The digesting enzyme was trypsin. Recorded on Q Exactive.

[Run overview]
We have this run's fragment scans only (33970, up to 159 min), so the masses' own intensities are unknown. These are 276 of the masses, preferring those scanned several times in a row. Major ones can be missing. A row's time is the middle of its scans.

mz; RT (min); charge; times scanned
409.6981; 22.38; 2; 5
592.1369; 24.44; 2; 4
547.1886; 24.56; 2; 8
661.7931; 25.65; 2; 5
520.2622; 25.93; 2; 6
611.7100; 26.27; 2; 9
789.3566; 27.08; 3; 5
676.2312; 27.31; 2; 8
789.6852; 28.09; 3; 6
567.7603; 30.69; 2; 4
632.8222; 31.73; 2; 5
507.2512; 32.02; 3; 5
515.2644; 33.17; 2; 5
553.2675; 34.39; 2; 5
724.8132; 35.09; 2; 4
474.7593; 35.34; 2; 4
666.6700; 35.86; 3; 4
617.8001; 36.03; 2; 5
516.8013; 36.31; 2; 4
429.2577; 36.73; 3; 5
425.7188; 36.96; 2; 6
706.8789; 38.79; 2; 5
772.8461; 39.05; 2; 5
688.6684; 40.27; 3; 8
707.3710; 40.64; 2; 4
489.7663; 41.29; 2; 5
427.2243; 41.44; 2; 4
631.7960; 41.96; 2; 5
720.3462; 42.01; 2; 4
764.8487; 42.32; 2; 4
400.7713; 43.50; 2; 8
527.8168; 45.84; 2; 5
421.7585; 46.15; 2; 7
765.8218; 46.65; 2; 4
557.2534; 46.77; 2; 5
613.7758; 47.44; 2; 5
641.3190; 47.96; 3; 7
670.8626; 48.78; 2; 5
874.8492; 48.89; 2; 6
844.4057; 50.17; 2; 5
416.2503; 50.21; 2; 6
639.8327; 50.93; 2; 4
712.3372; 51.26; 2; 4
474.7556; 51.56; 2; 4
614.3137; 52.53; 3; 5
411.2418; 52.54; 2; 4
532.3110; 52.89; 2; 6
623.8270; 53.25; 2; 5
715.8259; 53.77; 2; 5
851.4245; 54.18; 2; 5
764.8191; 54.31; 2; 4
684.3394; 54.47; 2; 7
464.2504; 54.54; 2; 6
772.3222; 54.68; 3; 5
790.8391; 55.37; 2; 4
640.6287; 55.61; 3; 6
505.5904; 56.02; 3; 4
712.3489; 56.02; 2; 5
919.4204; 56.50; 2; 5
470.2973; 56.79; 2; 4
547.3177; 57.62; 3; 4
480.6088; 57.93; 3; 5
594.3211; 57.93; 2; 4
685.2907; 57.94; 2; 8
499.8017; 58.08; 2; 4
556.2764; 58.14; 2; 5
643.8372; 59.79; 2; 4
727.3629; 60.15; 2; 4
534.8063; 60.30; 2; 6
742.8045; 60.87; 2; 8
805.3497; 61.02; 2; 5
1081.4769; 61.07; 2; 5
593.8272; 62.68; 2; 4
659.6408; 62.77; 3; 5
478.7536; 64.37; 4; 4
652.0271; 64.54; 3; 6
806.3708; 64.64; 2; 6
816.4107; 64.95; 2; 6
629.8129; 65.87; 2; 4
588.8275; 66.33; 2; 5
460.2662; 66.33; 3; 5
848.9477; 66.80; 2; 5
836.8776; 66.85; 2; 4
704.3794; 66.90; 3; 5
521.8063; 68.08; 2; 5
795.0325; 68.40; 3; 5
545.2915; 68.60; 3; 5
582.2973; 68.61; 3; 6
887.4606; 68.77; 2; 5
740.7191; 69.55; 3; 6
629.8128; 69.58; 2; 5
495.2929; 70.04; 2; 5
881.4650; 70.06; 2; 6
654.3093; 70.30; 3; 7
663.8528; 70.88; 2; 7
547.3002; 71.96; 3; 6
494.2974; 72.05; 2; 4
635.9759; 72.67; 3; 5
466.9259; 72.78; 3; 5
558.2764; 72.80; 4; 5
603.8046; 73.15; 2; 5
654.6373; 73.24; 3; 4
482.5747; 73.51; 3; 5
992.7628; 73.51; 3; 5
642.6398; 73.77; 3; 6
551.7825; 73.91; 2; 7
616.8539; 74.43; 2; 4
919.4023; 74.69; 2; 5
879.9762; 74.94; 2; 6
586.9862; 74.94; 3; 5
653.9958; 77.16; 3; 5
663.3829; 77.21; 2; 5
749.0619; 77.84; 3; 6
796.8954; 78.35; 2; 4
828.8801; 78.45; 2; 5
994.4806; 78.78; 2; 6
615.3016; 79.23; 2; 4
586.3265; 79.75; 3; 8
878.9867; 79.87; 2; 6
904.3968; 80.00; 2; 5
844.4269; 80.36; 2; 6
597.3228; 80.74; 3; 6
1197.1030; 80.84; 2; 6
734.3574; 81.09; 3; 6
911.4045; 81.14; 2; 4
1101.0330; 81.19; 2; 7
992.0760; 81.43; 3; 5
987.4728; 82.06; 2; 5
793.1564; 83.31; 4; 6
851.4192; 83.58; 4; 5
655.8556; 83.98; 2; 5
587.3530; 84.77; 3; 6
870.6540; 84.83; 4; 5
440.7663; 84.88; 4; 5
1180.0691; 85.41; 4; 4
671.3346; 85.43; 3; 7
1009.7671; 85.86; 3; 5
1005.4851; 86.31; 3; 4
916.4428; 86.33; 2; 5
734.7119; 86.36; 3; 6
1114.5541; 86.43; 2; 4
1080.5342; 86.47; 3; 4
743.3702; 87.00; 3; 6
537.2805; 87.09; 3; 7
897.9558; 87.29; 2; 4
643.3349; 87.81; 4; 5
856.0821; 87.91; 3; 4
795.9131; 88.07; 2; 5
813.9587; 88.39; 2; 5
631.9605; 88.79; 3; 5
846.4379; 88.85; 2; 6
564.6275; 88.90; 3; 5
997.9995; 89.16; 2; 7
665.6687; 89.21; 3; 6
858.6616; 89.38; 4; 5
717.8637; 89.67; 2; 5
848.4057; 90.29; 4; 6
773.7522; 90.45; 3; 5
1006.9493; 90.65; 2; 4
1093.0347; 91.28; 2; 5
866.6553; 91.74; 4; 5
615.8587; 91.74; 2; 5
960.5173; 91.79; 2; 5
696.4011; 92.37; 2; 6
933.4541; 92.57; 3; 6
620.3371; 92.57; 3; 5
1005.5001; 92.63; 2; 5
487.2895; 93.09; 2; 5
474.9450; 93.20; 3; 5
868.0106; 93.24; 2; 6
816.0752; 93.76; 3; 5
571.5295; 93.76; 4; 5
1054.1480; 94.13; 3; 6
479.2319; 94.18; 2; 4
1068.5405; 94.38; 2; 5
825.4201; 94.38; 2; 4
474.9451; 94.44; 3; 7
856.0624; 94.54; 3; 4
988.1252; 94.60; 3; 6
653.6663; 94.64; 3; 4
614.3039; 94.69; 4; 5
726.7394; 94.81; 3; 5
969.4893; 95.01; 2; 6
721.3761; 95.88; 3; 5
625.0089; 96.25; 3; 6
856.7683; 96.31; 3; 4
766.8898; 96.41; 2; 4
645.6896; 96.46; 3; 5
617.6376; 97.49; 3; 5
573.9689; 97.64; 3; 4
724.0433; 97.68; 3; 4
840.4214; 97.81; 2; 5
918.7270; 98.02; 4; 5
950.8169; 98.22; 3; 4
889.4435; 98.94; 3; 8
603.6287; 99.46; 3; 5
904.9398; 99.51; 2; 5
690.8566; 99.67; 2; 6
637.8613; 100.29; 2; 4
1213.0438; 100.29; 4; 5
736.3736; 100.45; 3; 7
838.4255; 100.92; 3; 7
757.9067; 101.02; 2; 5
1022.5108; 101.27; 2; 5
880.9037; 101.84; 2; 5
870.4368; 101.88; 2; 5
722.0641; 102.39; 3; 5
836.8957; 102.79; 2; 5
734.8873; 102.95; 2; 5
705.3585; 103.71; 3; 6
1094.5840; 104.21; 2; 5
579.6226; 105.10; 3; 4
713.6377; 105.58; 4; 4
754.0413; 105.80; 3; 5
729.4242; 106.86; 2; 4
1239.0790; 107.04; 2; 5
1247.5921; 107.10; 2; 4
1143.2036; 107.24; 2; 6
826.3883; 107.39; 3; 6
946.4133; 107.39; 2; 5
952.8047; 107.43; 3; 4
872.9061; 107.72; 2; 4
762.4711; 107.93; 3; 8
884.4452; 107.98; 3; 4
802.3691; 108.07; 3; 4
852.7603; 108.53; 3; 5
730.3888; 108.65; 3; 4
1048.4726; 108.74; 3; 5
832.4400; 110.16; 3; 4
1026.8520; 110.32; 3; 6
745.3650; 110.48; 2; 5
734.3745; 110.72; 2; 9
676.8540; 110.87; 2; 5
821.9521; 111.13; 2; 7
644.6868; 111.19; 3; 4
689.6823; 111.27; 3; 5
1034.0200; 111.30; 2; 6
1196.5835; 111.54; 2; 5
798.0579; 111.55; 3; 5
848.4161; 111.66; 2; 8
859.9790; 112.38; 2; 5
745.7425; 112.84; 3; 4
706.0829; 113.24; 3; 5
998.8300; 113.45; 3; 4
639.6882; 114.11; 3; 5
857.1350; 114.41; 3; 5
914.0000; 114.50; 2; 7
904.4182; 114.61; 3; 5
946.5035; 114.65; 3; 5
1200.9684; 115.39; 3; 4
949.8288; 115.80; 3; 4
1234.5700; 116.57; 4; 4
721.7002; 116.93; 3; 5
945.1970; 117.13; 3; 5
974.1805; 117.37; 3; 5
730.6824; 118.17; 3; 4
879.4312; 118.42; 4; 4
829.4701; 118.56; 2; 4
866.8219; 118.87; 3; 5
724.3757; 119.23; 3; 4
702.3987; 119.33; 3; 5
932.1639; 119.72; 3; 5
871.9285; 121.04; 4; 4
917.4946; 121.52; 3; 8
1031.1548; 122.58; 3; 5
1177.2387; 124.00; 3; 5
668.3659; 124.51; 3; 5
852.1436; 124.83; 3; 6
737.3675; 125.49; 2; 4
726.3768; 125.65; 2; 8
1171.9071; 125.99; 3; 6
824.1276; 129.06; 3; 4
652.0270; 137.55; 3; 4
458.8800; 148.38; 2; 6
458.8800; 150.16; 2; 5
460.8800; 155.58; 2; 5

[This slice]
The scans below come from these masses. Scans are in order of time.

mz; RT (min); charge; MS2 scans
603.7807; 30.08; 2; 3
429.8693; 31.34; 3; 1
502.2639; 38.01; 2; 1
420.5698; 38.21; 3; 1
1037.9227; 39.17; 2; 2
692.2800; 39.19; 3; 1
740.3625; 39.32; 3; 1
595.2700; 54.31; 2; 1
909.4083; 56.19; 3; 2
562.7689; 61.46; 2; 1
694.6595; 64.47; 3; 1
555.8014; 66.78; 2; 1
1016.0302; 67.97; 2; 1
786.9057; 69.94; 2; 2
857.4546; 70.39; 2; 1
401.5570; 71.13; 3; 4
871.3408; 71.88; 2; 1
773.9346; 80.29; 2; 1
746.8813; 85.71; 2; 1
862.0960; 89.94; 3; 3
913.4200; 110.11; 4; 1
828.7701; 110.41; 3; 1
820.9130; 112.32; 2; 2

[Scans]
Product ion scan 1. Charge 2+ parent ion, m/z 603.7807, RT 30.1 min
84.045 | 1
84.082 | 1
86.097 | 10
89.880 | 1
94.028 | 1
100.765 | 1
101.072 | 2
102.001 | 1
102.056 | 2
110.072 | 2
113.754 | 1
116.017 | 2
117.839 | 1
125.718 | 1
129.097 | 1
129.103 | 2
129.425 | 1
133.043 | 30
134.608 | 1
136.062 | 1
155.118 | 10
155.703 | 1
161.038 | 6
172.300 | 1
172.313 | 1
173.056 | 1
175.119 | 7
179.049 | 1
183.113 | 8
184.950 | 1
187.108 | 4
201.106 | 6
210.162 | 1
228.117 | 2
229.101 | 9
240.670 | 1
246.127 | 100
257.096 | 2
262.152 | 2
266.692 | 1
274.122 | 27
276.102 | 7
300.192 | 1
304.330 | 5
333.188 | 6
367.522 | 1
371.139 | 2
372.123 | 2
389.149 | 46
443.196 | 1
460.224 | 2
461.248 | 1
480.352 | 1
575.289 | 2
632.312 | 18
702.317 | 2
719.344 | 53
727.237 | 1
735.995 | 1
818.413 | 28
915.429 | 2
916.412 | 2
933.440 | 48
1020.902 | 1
Ions assigned: y1 175.119; y2 262.152; y3 333.188; y4 461.248; y5 575.289; y6 632.312; y7 719.344; y8 818.413; y9 933.440; b2 274.122; b3 389.149; y7-NH3 702.317; y9-H2O 915.429; y9-NH3 916.412; b3-H2O 371.139; a1 133.043; a2 246.127; int VS 187.108; Q-NH3 immonium 84.045; L/I immonium 86.097; Q immonium 101.072
Likeliest peptide: C(+57.02)LDVSGNQASR
Match confidence: secure

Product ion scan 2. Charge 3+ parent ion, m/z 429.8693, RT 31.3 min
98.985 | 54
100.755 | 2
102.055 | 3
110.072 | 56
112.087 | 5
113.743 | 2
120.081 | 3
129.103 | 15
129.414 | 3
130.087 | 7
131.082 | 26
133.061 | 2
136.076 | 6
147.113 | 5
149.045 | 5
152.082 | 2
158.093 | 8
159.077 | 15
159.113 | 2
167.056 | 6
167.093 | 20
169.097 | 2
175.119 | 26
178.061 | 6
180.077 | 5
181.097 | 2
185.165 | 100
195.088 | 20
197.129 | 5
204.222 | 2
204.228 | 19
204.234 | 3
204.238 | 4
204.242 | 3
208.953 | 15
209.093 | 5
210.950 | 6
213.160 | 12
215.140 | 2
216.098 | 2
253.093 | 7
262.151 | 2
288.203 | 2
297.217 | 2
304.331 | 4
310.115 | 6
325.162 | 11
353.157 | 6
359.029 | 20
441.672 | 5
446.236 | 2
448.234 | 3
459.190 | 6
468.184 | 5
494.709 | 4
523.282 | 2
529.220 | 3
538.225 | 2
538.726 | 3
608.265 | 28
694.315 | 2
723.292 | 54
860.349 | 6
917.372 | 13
Ions assigned: y1 175.119; y2 288.203; y3 448.234; y4 608.265; y5 723.292; y6 860.349; y7 917.372; y7++ 459.190; y8++ 494.709; y9++ 538.225; b2 213.160; y1-NH3 158.093; y9-H2O++ 529.220; a2 185.165; int SA-CO 131.082; int SA 159.077; int GH-CO 167.093; int GH 195.088; int SAG 216.098; int HD 253.093; int GHD 310.115; int SAGH 353.157; H immonium 110.072; R-NH3 immonium 112.087; y9++ iso1 538.726
Likeliest peptide: LVSAGHDC(+57.02)C(+57.02)LR
Match confidence: secure

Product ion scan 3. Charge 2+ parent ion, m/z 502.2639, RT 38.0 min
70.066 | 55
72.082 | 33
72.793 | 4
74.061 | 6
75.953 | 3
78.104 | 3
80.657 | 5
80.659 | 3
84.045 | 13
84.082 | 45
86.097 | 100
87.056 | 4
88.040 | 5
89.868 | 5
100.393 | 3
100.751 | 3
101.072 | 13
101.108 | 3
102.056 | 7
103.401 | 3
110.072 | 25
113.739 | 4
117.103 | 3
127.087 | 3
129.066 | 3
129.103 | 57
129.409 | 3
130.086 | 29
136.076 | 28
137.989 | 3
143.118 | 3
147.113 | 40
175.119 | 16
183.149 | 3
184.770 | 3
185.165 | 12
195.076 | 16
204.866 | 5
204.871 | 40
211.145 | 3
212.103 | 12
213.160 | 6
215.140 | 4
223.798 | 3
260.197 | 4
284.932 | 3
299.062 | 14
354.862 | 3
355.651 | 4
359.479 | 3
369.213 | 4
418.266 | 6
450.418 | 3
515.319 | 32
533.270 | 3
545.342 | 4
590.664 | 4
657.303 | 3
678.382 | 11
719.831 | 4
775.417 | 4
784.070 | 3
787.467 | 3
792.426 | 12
Ions assigned: y1 147.113; y2 260.197; y4 418.266; y5 515.319; y6 678.382; y7 792.426; b2 212.103; y1-H2O 129.103; y1-NH3 130.086; b2-NH3 195.076; a1 87.056; int PSAI 369.213; P immonium 70.066; K-NH3 immonium 84.082; L/I immonium 86.097; K immonium 101.108; Y immonium 136.076
Likeliest peptide: NPNYPSAIK
Match confidence: secure

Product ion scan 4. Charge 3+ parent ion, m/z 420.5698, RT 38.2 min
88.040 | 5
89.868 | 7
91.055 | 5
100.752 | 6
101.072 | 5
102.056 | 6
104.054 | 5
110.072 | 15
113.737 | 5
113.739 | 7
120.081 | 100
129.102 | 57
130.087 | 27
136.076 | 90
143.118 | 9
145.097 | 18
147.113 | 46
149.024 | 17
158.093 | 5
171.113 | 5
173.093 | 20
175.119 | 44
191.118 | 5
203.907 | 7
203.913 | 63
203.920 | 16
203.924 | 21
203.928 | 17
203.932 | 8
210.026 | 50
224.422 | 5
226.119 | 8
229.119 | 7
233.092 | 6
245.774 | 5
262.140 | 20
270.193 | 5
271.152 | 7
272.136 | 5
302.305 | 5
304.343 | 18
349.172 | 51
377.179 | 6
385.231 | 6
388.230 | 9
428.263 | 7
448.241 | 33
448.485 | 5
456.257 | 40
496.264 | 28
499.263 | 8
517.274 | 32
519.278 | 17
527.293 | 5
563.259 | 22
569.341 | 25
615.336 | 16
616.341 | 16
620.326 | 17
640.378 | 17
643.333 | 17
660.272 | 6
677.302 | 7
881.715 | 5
Ions assigned: y1 147.113; y2 262.140; y3 349.172; y4 448.241; y5 519.278; y6 620.326; b2 270.193; b4 456.257; b5 569.341; b6 640.378; y1-H2O 129.102; y1-NH3 130.087; a4 428.263; D immonium 88.040; E immonium 102.056
Likeliest peptide: LRGELATAVSDK
Match confidence: secure

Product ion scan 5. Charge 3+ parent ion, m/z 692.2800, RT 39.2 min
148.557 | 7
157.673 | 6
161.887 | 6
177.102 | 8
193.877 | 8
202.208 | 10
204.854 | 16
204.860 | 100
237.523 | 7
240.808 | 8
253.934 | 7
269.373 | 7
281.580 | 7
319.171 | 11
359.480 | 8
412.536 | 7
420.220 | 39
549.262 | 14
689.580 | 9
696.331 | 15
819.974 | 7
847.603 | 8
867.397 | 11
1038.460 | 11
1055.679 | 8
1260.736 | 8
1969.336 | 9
Ions assigned: y3 319.171; y4 420.220; y5 549.262; y6 696.331; y9 867.397; y12 1038.460
Likeliest peptide: GAEEGDNNYSGGGGGGFETSGR
Match confidence: probable

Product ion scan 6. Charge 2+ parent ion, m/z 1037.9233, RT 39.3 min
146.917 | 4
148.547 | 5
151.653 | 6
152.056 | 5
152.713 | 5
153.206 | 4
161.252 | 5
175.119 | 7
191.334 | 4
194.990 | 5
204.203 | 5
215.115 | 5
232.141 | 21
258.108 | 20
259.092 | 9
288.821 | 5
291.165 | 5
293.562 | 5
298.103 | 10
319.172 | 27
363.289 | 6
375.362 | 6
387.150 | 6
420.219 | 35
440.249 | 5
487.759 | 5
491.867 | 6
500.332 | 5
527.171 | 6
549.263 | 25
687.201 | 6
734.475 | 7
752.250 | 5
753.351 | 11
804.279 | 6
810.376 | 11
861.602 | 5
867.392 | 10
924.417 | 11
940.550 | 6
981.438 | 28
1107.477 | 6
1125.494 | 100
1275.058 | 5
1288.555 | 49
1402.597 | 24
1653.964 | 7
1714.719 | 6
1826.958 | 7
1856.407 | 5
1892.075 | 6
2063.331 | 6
The same neutral mass as scan 5, in a different charge state and at about the same time. Recurring here: that scan's y3, y4, y5 and y9.
Ions assigned: y1 175.119; y2 232.141; y3 319.172; y4 420.219; y5 549.263; y7 753.351; y8 810.376; y9 867.392; y10 924.417; y11 981.438; y13 1125.494; y14 1288.555; y15 1402.597; b3 258.108; b4 387.150; y2-NH3 215.115; y13-H2O 1107.477; int EE 259.092
Likeliest peptide: GAEEGDNNYSGGGGGGFETSGR
Match confidence: secure

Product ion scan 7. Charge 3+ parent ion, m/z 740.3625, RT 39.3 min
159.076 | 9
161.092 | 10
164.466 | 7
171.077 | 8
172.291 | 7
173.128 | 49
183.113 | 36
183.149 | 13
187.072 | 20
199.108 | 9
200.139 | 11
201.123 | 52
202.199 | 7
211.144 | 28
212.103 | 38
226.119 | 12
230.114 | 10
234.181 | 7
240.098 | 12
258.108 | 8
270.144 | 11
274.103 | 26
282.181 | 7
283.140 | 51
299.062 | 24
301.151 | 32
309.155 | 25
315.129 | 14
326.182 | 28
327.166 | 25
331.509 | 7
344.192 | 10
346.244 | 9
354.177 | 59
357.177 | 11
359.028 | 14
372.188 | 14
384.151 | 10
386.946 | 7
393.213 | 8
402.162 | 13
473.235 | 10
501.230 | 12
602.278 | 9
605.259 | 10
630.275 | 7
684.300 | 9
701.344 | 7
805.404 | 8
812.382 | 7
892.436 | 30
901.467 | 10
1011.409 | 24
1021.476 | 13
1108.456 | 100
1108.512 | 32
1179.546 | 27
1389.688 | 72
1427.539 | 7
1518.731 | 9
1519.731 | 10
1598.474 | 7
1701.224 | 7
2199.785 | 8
Ions assigned: y3 346.244; y7 805.404; y8 892.436; y9 1021.476; y10 1108.512; y11 1179.546; y13 1389.688; y14 1518.731; b2 201.123; b6 602.278; b7 701.344; b2-H2O 183.113; b3-H2O 270.144; b4-H2O 327.166; b8-H2O 812.382; a2 173.128; int SGE 274.103; int PLA 282.181; int GEQ 315.129; int EQV 357.177; int SGEQ 402.162; y14 iso1 1519.731
Likeliest peptide: VTSGEQVEPLASESSEQDAKK
Match confidence: secure

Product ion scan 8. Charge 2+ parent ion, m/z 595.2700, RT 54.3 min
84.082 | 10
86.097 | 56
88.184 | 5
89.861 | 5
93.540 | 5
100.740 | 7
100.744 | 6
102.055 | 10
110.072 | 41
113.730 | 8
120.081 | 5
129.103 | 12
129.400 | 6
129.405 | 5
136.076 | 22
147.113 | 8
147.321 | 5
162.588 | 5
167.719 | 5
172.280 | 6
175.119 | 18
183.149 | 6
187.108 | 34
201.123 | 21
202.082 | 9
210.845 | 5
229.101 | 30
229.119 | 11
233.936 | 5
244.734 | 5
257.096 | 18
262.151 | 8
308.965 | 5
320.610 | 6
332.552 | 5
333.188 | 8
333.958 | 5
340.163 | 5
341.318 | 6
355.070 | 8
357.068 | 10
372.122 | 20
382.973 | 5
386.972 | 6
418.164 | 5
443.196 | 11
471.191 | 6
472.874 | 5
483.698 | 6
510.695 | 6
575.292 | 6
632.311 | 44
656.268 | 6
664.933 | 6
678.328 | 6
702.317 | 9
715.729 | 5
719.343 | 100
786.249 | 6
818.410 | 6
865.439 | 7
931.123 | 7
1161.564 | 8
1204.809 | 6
Compared with scan 1, this peptide measures about 17.02 Da lighter. The peaks in common include scan 1's y1, y2, y3, y5, y6, y7 and y8. Moved by the same mass: scan 1's b2 to 257.096, b3 to 372.122.
Ions assigned: y1 175.119; y2 262.151; y3 333.188; y5 575.292; y6 632.311; y7 719.343; y8 818.410; b2 257.096; b3 372.122; b4 471.191; y7-NH3 702.317; a2 229.101; a4 443.196; int VS 187.108; int LD-CO 201.123; int LD 229.119; L/I immonium 86.097
Likeliest peptide: C(+39.99)LDVSGNQASR
Match confidence: favoured

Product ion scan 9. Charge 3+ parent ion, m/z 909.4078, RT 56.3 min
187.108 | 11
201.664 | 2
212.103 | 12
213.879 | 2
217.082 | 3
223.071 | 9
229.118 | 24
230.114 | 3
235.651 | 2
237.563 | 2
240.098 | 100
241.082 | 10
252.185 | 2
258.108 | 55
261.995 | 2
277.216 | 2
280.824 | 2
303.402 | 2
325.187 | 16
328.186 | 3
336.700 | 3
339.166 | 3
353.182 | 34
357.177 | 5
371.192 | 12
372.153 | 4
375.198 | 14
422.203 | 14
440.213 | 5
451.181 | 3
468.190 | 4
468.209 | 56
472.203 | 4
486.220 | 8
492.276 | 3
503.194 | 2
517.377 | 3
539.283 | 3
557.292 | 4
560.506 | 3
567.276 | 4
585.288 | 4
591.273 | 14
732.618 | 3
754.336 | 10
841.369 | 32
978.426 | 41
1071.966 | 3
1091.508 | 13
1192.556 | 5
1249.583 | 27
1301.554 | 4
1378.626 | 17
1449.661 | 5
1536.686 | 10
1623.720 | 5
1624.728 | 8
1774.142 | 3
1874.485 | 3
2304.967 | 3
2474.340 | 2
Ions assigned: y3 375.198; y5 591.273; y6 754.336; y7 841.369; y8 978.426; y9 1091.508; y10 1192.556; y11 1249.583; y12 1378.626; y13 1449.661; y14 1536.686; y15 1623.720; b2 258.108; b3 371.192; b4 486.220; b5 585.288; b2-H2O 240.098; b2-NH3 241.082; b3-H2O 353.182; b4-H2O 468.209; b5-H2O 567.276; a2 230.114; a5 557.292; int VS 187.108; int SE 217.082; int LD 229.118; int LDV 328.186; int QLD 357.177; int YSEA 451.181; y15 iso1 1624.728
Likeliest peptide: EQLDVSGGTSESSAEGTIHSYSEAER
Match confidence: secure

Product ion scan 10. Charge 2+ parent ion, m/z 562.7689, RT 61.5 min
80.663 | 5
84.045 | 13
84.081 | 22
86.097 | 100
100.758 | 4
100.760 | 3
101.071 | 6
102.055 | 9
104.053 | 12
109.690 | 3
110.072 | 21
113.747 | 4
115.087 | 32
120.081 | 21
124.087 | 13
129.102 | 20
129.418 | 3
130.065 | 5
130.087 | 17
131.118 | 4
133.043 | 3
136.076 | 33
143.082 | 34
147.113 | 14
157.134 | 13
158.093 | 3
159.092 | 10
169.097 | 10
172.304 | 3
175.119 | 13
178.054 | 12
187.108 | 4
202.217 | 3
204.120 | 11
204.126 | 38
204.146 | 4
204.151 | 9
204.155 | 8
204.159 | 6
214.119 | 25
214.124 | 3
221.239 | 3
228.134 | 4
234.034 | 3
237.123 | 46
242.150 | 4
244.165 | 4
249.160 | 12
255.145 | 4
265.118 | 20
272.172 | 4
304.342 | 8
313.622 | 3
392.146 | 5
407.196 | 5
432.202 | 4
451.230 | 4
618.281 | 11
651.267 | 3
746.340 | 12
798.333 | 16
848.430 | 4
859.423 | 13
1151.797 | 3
Ions assigned: y1 147.113; y3 407.196; y5 651.267; y6 798.333; b2 143.082; b3 214.119; y1-H2O 129.102; y1-NH3 130.087; a2 115.087; int FDE 392.146; E-H2O immonium 84.045; K-NH3 immonium 84.081; L/I immonium 86.097; E immonium 102.055; M immonium 104.053; F immonium 120.081
Likeliest peptide: AAAIFDEMEK
Match confidence: secure

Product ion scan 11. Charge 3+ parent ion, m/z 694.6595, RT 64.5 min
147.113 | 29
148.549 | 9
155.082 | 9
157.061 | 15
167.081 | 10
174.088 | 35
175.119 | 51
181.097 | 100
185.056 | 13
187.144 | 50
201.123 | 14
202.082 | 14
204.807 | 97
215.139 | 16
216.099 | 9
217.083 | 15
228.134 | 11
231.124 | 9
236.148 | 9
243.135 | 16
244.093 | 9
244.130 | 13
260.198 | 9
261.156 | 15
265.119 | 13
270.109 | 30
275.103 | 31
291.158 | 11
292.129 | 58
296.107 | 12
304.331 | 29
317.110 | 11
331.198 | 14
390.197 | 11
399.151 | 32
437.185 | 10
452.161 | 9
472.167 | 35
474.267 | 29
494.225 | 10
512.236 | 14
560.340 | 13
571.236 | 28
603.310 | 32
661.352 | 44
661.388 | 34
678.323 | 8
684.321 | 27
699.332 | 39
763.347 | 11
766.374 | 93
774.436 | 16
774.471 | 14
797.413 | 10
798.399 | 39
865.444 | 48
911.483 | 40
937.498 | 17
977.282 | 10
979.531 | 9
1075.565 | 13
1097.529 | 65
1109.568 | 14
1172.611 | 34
Ions assigned: y1 175.119; y4 474.267; y5 603.310; y6 766.374; y7 865.444; y9 1109.568; b2 202.082; b3 317.110; b2-NH3 185.056; a2 174.088
Likeliest peptide: NSDFDKHEMLVYEEVAR
Match confidence: secure

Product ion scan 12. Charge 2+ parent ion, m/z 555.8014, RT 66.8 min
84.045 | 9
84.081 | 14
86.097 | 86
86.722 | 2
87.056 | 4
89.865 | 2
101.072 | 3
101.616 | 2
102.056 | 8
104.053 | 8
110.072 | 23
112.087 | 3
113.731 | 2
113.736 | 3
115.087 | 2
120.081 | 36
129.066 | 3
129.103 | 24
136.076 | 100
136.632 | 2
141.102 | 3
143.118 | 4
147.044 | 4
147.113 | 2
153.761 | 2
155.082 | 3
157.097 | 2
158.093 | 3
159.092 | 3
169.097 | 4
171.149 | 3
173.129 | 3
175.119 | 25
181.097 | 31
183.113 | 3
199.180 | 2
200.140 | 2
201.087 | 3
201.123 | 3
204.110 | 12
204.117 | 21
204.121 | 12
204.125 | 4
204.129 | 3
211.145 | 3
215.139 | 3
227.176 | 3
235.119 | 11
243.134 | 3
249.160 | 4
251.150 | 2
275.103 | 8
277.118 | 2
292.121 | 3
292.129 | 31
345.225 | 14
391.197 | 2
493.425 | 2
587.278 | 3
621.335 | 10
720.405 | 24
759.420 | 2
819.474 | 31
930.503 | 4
Ions assigned: y1 175.119; y3 345.225; y5 621.335; y6 720.405; y7 819.474; b2 292.129; b3 391.197; y1-NH3 158.093; y8-NH3 930.503; b2-NH3 275.103; int FE 277.118; E-H2O immonium 84.045; L/I immonium 86.097; Q immonium 101.072; E immonium 102.056; R-NH3 immonium 112.087; F immonium 120.081; Y immonium 136.076
Likeliest peptide: YQVVFEGIR
Match confidence: secure

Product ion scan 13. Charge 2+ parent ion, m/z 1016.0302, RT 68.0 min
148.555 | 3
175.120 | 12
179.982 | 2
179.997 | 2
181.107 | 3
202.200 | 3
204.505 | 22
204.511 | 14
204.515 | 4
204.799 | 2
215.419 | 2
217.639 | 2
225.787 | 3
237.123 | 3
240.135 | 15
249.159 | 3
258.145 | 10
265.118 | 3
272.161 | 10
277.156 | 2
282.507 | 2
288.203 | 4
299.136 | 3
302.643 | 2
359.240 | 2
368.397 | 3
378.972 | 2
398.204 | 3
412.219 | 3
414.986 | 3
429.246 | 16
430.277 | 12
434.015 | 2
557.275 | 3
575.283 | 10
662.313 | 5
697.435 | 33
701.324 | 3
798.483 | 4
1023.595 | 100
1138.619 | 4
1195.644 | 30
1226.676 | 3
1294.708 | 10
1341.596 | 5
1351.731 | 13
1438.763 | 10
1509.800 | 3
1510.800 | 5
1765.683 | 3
Ions assigned: y1 175.120; y2 288.203; y3 359.240; y4 430.277; y7 697.435; y8 798.483; y10 1023.595; y11 1138.619; y12 1195.644; y13 1294.708; y14 1351.731; y15 1438.763; y16 1509.800; b3 258.145; b3-H2O 240.135; b6-H2O 575.283; b7-H2O 662.313; int YT-CO 237.123; int IY-CO 249.159; int YT 265.118; int IY 277.156; y16 iso1 1510.800
Likeliest peptide: GSIYTASGVGDPQTPGIAAIR
Match confidence: secure

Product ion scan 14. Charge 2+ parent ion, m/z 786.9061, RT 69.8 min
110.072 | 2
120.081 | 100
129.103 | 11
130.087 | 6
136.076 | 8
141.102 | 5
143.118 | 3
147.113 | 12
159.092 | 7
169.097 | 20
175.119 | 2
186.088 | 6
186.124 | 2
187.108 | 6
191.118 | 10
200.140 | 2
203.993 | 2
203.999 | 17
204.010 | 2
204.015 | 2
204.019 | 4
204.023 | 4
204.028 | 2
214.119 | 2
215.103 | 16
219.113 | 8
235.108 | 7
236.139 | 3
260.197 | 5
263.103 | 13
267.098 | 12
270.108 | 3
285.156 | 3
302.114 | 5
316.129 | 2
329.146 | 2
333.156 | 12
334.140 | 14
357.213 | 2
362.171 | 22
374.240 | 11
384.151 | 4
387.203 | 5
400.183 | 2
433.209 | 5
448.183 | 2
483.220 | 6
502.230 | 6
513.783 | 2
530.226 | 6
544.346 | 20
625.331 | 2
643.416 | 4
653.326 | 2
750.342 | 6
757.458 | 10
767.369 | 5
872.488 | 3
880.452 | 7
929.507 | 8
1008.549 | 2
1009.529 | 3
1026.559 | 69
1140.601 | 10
Ions assigned: y1 147.113; y2 260.197; y3 374.240; y5 544.346; y6 643.416; y7 757.458; y8 872.488; y9 929.507; y10 1026.559; y10++ 513.783; y11 1140.601; b2 215.103; b3 362.171; b4 433.209; y1-H2O 129.103; y1-NH3 130.087; y3-NH3 357.213; y10-H2O 1008.549; y10-NH3 1009.529; b5-NH3 530.226; a2 187.108; int AN 186.088; int NV-CO 186.124; int FA-CO 191.118; int NV 214.119; int FA 219.113; int DF-CO 235.108; int DF 263.103; int PGD 270.108; int GLN 285.156; int DNV 329.146; int FAN 333.156; int DFA 334.140; int NPGD 384.151; int DFAN 448.183; int PGDNV 483.220; F immonium 120.081
Likeliest peptide: VDFANPGDNVGLNIK
Match confidence: secure

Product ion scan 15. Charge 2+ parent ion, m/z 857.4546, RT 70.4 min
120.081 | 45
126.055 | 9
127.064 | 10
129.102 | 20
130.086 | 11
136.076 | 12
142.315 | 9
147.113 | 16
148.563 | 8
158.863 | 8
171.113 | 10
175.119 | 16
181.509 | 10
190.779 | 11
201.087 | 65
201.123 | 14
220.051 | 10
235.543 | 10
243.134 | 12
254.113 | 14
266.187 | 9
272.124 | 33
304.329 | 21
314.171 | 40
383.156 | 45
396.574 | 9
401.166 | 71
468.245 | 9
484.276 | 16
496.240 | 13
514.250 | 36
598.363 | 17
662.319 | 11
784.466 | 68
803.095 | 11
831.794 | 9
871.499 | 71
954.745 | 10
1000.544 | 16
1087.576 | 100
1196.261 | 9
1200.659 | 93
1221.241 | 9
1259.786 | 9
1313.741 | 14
Ions assigned: y1 175.119; y7 784.466; y8 871.499; y9 1000.544; y10 1087.576; y11 1200.659; y12 1313.741; b2 201.087; b3 272.124; b4 401.166; b5 514.250; b3-H2O 254.113; b4-H2O 383.156; b5-H2O 496.240; int IS 201.123; int EI 243.134; int AEI 314.171
Likeliest peptide: EAAEIISESPSALQLR
Match confidence: secure

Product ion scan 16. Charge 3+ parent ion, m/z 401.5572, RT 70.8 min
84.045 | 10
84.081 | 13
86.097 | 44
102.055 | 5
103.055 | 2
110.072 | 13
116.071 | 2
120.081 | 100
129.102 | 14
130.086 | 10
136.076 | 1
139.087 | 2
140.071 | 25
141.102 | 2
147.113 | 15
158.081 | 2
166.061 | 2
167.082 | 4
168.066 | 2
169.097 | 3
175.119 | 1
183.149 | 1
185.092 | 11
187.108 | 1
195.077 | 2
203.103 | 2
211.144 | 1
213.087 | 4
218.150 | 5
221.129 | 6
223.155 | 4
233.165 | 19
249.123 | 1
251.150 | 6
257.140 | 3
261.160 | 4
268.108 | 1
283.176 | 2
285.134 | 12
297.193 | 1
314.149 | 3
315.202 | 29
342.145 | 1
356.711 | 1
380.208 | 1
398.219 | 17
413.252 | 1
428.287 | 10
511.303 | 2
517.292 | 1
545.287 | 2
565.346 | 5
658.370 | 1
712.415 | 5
Ions assigned: y1 147.113; y2 218.150; y3 315.202; y4 428.287; y5 565.346; y5++ 283.176; y6 712.415; y6++ 356.711; y7++ 413.252; y1-H2O 129.102; y1-NH3 130.086; y3-H2O 297.193; b2-H2O 213.087; a1 102.055; a2 203.103; int PA-CO 141.102; int PA 169.097; int IP-CO 183.149; int IP 211.144; int TF-CO 221.129; int HI-CO 223.155; int FL-CO 233.165; int TF 249.123; int HI 251.150; int FH-CO 257.140; int FL 261.160; int FH 285.134; int LFH 398.219; int LFHI 511.303; int FLFH 545.287; E-H2O immonium 84.045; K-NH3 immonium 84.081; L/I immonium 86.097; H immonium 110.072; F immonium 120.081
Likeliest peptide: ETFLFHIPAK
Match confidence: secure

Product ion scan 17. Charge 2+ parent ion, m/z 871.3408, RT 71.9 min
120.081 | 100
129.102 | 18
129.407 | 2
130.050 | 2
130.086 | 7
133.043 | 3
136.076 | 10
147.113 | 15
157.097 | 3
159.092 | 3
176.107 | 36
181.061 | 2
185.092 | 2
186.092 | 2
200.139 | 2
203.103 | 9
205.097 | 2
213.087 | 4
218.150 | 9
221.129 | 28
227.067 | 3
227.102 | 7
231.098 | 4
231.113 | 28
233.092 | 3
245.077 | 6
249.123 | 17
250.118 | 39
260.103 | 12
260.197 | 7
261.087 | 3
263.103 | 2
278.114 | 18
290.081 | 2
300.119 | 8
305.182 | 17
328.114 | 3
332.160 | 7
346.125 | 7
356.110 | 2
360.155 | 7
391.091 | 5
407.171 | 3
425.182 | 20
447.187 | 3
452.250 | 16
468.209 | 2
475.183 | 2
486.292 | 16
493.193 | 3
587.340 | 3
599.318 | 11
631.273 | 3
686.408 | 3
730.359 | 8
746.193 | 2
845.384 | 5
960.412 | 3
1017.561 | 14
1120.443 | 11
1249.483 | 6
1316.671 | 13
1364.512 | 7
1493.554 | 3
Ions assigned: y1 147.113; y2 218.150; y3 305.182; y4 452.250; y5 599.318; y6 730.359; y7 845.384; y8 960.412; y9 1120.443; y10 1249.483; y11 1364.512; y12 1493.554; b2 249.123; b4 493.193; y1-H2O 129.102; y1-NH3 130.086; y2-H2O 200.139; b2-H2O 231.113; b3-H2O 360.155; b4-H2O 475.183; a2 221.129; int TE-CO 203.103; int TE-H2O 213.087; int ED-H2O 227.067; int TE 231.098; int ED 245.077; int EC(+57.02) 290.081; int TED-H2O 328.114; int TED 346.125; int C(+57.02)DD 391.091; F immonium 120.081; C(cam) immonium 133.043
Likeliest peptide: FTEDEC(+57.02)DDMFFSAK
Match confidence: secure
Probably mixed in: NYFPSDPAYVTPEIK, 2+, precursor 870.93. Ions: y2 260.197; b2 278.114; b3 425.182; y4 486.292; y5 587.340; y6 686.408; y9 1017.561; y12 1316.671

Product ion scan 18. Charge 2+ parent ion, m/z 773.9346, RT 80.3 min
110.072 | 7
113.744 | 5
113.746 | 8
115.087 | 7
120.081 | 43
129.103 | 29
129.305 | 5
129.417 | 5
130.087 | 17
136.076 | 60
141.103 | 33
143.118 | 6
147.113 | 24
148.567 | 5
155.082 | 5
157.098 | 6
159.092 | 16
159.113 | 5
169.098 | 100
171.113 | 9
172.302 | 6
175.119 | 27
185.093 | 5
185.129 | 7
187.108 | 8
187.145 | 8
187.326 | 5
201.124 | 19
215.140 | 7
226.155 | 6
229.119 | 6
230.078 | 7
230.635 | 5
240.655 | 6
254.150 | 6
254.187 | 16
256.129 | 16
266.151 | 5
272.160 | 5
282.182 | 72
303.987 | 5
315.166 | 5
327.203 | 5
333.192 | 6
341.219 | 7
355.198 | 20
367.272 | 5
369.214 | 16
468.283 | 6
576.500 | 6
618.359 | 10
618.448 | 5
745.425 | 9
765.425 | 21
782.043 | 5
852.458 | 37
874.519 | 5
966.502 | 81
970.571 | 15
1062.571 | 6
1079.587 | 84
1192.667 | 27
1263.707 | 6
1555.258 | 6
Ions assigned: y1 175.119; y6 618.359; y7 765.425; y8 852.458; y9 966.502; y10 1079.587; y11 1192.667; y12 1263.707; b2 187.108; b4 355.198; b5 468.283; b2-H2O 169.098; b3-H2O 266.151; a2 159.113; a4 327.203; int SP-CO 157.098; int SP 185.093; int AI 185.129; int SPA 256.129; int PAI 282.182; int INS 315.166; int IIN 341.219; int SPAI 369.214; F immonium 120.081
Likeliest peptide: VSPAIINSFSTAALR
Match confidence: secure

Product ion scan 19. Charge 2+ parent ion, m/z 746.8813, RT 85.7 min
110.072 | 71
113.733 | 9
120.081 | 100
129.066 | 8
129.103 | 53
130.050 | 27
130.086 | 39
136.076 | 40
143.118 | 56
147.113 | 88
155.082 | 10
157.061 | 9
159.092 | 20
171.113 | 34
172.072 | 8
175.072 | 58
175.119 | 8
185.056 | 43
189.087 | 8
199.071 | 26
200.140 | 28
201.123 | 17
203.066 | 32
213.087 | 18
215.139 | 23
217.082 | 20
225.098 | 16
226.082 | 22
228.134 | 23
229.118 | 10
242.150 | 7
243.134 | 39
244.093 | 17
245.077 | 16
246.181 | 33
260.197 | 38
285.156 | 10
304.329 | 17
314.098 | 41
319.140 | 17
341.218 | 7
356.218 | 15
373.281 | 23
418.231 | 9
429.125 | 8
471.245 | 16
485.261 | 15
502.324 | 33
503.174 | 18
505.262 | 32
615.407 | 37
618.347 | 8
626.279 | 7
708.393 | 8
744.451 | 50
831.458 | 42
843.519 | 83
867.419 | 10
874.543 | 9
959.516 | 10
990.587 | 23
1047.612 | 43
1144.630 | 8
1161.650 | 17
Ions assigned: y1 147.113; y2 260.197; y3 373.281; y4 502.324; y5 615.407; y6 744.451; y7 843.519; y8 990.587; y9 1047.612; y10 1161.650; b2 203.066; b5 503.174; y1-H2O 129.103; y1-NH3 130.086; y10-NH3 1144.630; b2-H2O 185.056; b3-H2O 314.098; b4-NH3 429.125; a2 175.072; int NG 172.072; int SE-CO 189.087; int SE-H2O 199.071; int VE-CO 201.123; int EI-CO 215.139; int SE 217.082; int EN-H2O 226.082; int VE 229.118; int EI 243.134; int EN 244.093; int NGF 319.140; int IEL 356.218; int VEIE 471.245; int EIEL 485.261; F immonium 120.081
Likeliest peptide: DSENGFVEIELLK
Match confidence: secure

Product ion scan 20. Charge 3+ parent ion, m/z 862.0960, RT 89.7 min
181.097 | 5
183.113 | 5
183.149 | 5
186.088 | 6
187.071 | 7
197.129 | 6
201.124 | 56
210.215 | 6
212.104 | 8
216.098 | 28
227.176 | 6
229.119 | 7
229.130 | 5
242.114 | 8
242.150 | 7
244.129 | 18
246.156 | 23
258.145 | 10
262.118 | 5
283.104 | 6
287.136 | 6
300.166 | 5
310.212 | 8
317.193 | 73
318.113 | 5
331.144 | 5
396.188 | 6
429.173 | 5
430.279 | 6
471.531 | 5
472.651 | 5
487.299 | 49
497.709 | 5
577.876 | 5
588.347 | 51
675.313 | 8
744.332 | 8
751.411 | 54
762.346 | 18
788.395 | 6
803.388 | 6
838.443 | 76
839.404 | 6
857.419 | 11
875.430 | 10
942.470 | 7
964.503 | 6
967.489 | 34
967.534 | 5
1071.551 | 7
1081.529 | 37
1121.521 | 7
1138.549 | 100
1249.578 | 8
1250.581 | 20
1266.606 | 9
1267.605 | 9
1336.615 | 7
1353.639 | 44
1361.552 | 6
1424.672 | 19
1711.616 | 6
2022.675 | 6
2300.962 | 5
Ions assigned: y2 246.156; y3 317.193; y4 430.279; y5 487.299; y6 588.347; y7 751.411; y8 838.443; y9 967.489; y10 1081.529; y11 1138.549; y12 1266.606; y13 1353.639; y14 1424.672; b2 201.124; b3 258.145; b8 762.346; b9 875.430; y2-NH3 229.130; y3-NH3 300.166; y11-NH3 1121.521; y12-NH3 1249.578; y13-NH3 1336.615; b2-H2O 183.113; b8-H2O 744.332; b9-H2O 857.419; b11-H2O 1071.551; int QG 186.088; int SQ 216.098; int LL 227.176; int QL 242.150; int VGS 244.129; int ASQ 287.136; int MAQ 331.144; int QGNE 429.173; y12 iso1 1267.605
Likeliest peptide: TVGSSMAQLLTAASQGNESYTGIAAR
Match confidence: secure

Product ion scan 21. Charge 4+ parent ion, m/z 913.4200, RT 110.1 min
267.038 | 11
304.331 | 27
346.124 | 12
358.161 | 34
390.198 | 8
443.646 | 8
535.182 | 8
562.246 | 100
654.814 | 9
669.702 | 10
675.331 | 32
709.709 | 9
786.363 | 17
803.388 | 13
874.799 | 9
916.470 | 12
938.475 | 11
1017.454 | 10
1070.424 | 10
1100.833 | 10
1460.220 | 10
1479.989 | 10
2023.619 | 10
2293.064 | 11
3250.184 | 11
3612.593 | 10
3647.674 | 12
Ions assigned: y3 390.198; y5 562.246; y6 675.331; y7 803.388; y8 916.470; b3 358.161; y7-NH3 786.363; int EES 346.124
Likeliest peptide: DEIISMFHPEESPHMFDVVSEEFLQLGDENK isolated at M+2
Match confidence: uncertain

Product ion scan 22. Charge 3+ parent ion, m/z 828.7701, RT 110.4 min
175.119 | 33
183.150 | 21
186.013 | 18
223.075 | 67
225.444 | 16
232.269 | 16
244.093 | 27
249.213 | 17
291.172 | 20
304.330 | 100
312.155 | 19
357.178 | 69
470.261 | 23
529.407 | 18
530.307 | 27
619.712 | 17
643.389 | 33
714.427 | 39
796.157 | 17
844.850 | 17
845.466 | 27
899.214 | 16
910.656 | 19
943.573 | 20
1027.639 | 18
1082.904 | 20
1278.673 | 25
Ions assigned: y1 175.119; y4 530.307; y5 643.389; y6 714.427; y7 845.466; b2 244.093; b3 357.178; b4 470.261
Likeliest peptide: ENLIIEGPGNGIFGDLMAINIQR
Match confidence: probable

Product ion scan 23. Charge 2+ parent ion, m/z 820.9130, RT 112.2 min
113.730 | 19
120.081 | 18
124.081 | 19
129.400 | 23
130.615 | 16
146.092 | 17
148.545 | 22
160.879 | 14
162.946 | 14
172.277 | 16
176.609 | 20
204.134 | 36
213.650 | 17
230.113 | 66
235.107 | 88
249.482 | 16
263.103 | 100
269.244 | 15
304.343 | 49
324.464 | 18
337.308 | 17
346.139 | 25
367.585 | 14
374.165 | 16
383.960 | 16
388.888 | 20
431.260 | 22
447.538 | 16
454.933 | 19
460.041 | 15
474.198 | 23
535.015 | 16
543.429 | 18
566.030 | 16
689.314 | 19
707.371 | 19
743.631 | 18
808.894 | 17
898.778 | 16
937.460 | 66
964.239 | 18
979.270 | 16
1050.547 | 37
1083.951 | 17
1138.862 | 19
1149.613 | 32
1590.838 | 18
Ions assigned: y2 204.134; y4 431.260; y6 707.371; y8 937.460; y9 1050.547; y10 1149.613; b2 263.103; b3-H2O 346.139; b4-H2O 474.198; a2 235.107; F immonium 120.081
Likeliest peptide: DFTQVLTEFENLGK
Match confidence: secure

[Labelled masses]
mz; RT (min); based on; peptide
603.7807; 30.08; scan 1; C(+57.02)LDVSGNQASR
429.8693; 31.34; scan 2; LVSAGHDC(+57.02)C(+57.02)LR
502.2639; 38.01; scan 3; NPNYPSAIK
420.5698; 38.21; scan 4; LRGELATAVSDK
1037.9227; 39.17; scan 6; GAEEGDNNYSGGGGGGFETSGR
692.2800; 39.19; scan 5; GAEEGDNNYSGGGGGGFETSGR
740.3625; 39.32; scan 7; VTSGEQVEPLASESSEQDAKK
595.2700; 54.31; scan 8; C(+39.99)LDVSGNQASR (uncertain)
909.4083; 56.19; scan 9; EQLDVSGGTSESSAEGTIHSYSEAER
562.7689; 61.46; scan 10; AAAIFDEMEK
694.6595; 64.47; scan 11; NSDFDKHEMLVYEEVAR
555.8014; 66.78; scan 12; YQVVFEGIR
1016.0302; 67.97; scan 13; GSIYTASGVGDPQTPGIAAIR
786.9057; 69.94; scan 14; VDFANPGDNVGLNIK
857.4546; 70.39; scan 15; EAAEIISESPSALQLR
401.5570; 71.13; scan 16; ETFLFHIPAK
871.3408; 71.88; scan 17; FTEDEC(+57.02)DDMFFSAK
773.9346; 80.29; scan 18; VSPAIINSFSTAALR
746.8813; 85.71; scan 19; DSENGFVEIELLK
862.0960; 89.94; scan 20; TVGSSMAQLLTAASQGNESYTGIAAR
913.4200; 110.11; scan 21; DEIISMFHPEESPHMFDVVSEEFLQLGDENK isolated at M+2 (uncertain)
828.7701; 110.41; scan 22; ENLIIEGPGNGIFGDLMAINIQR
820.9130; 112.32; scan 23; DFTQVLTEFENLGK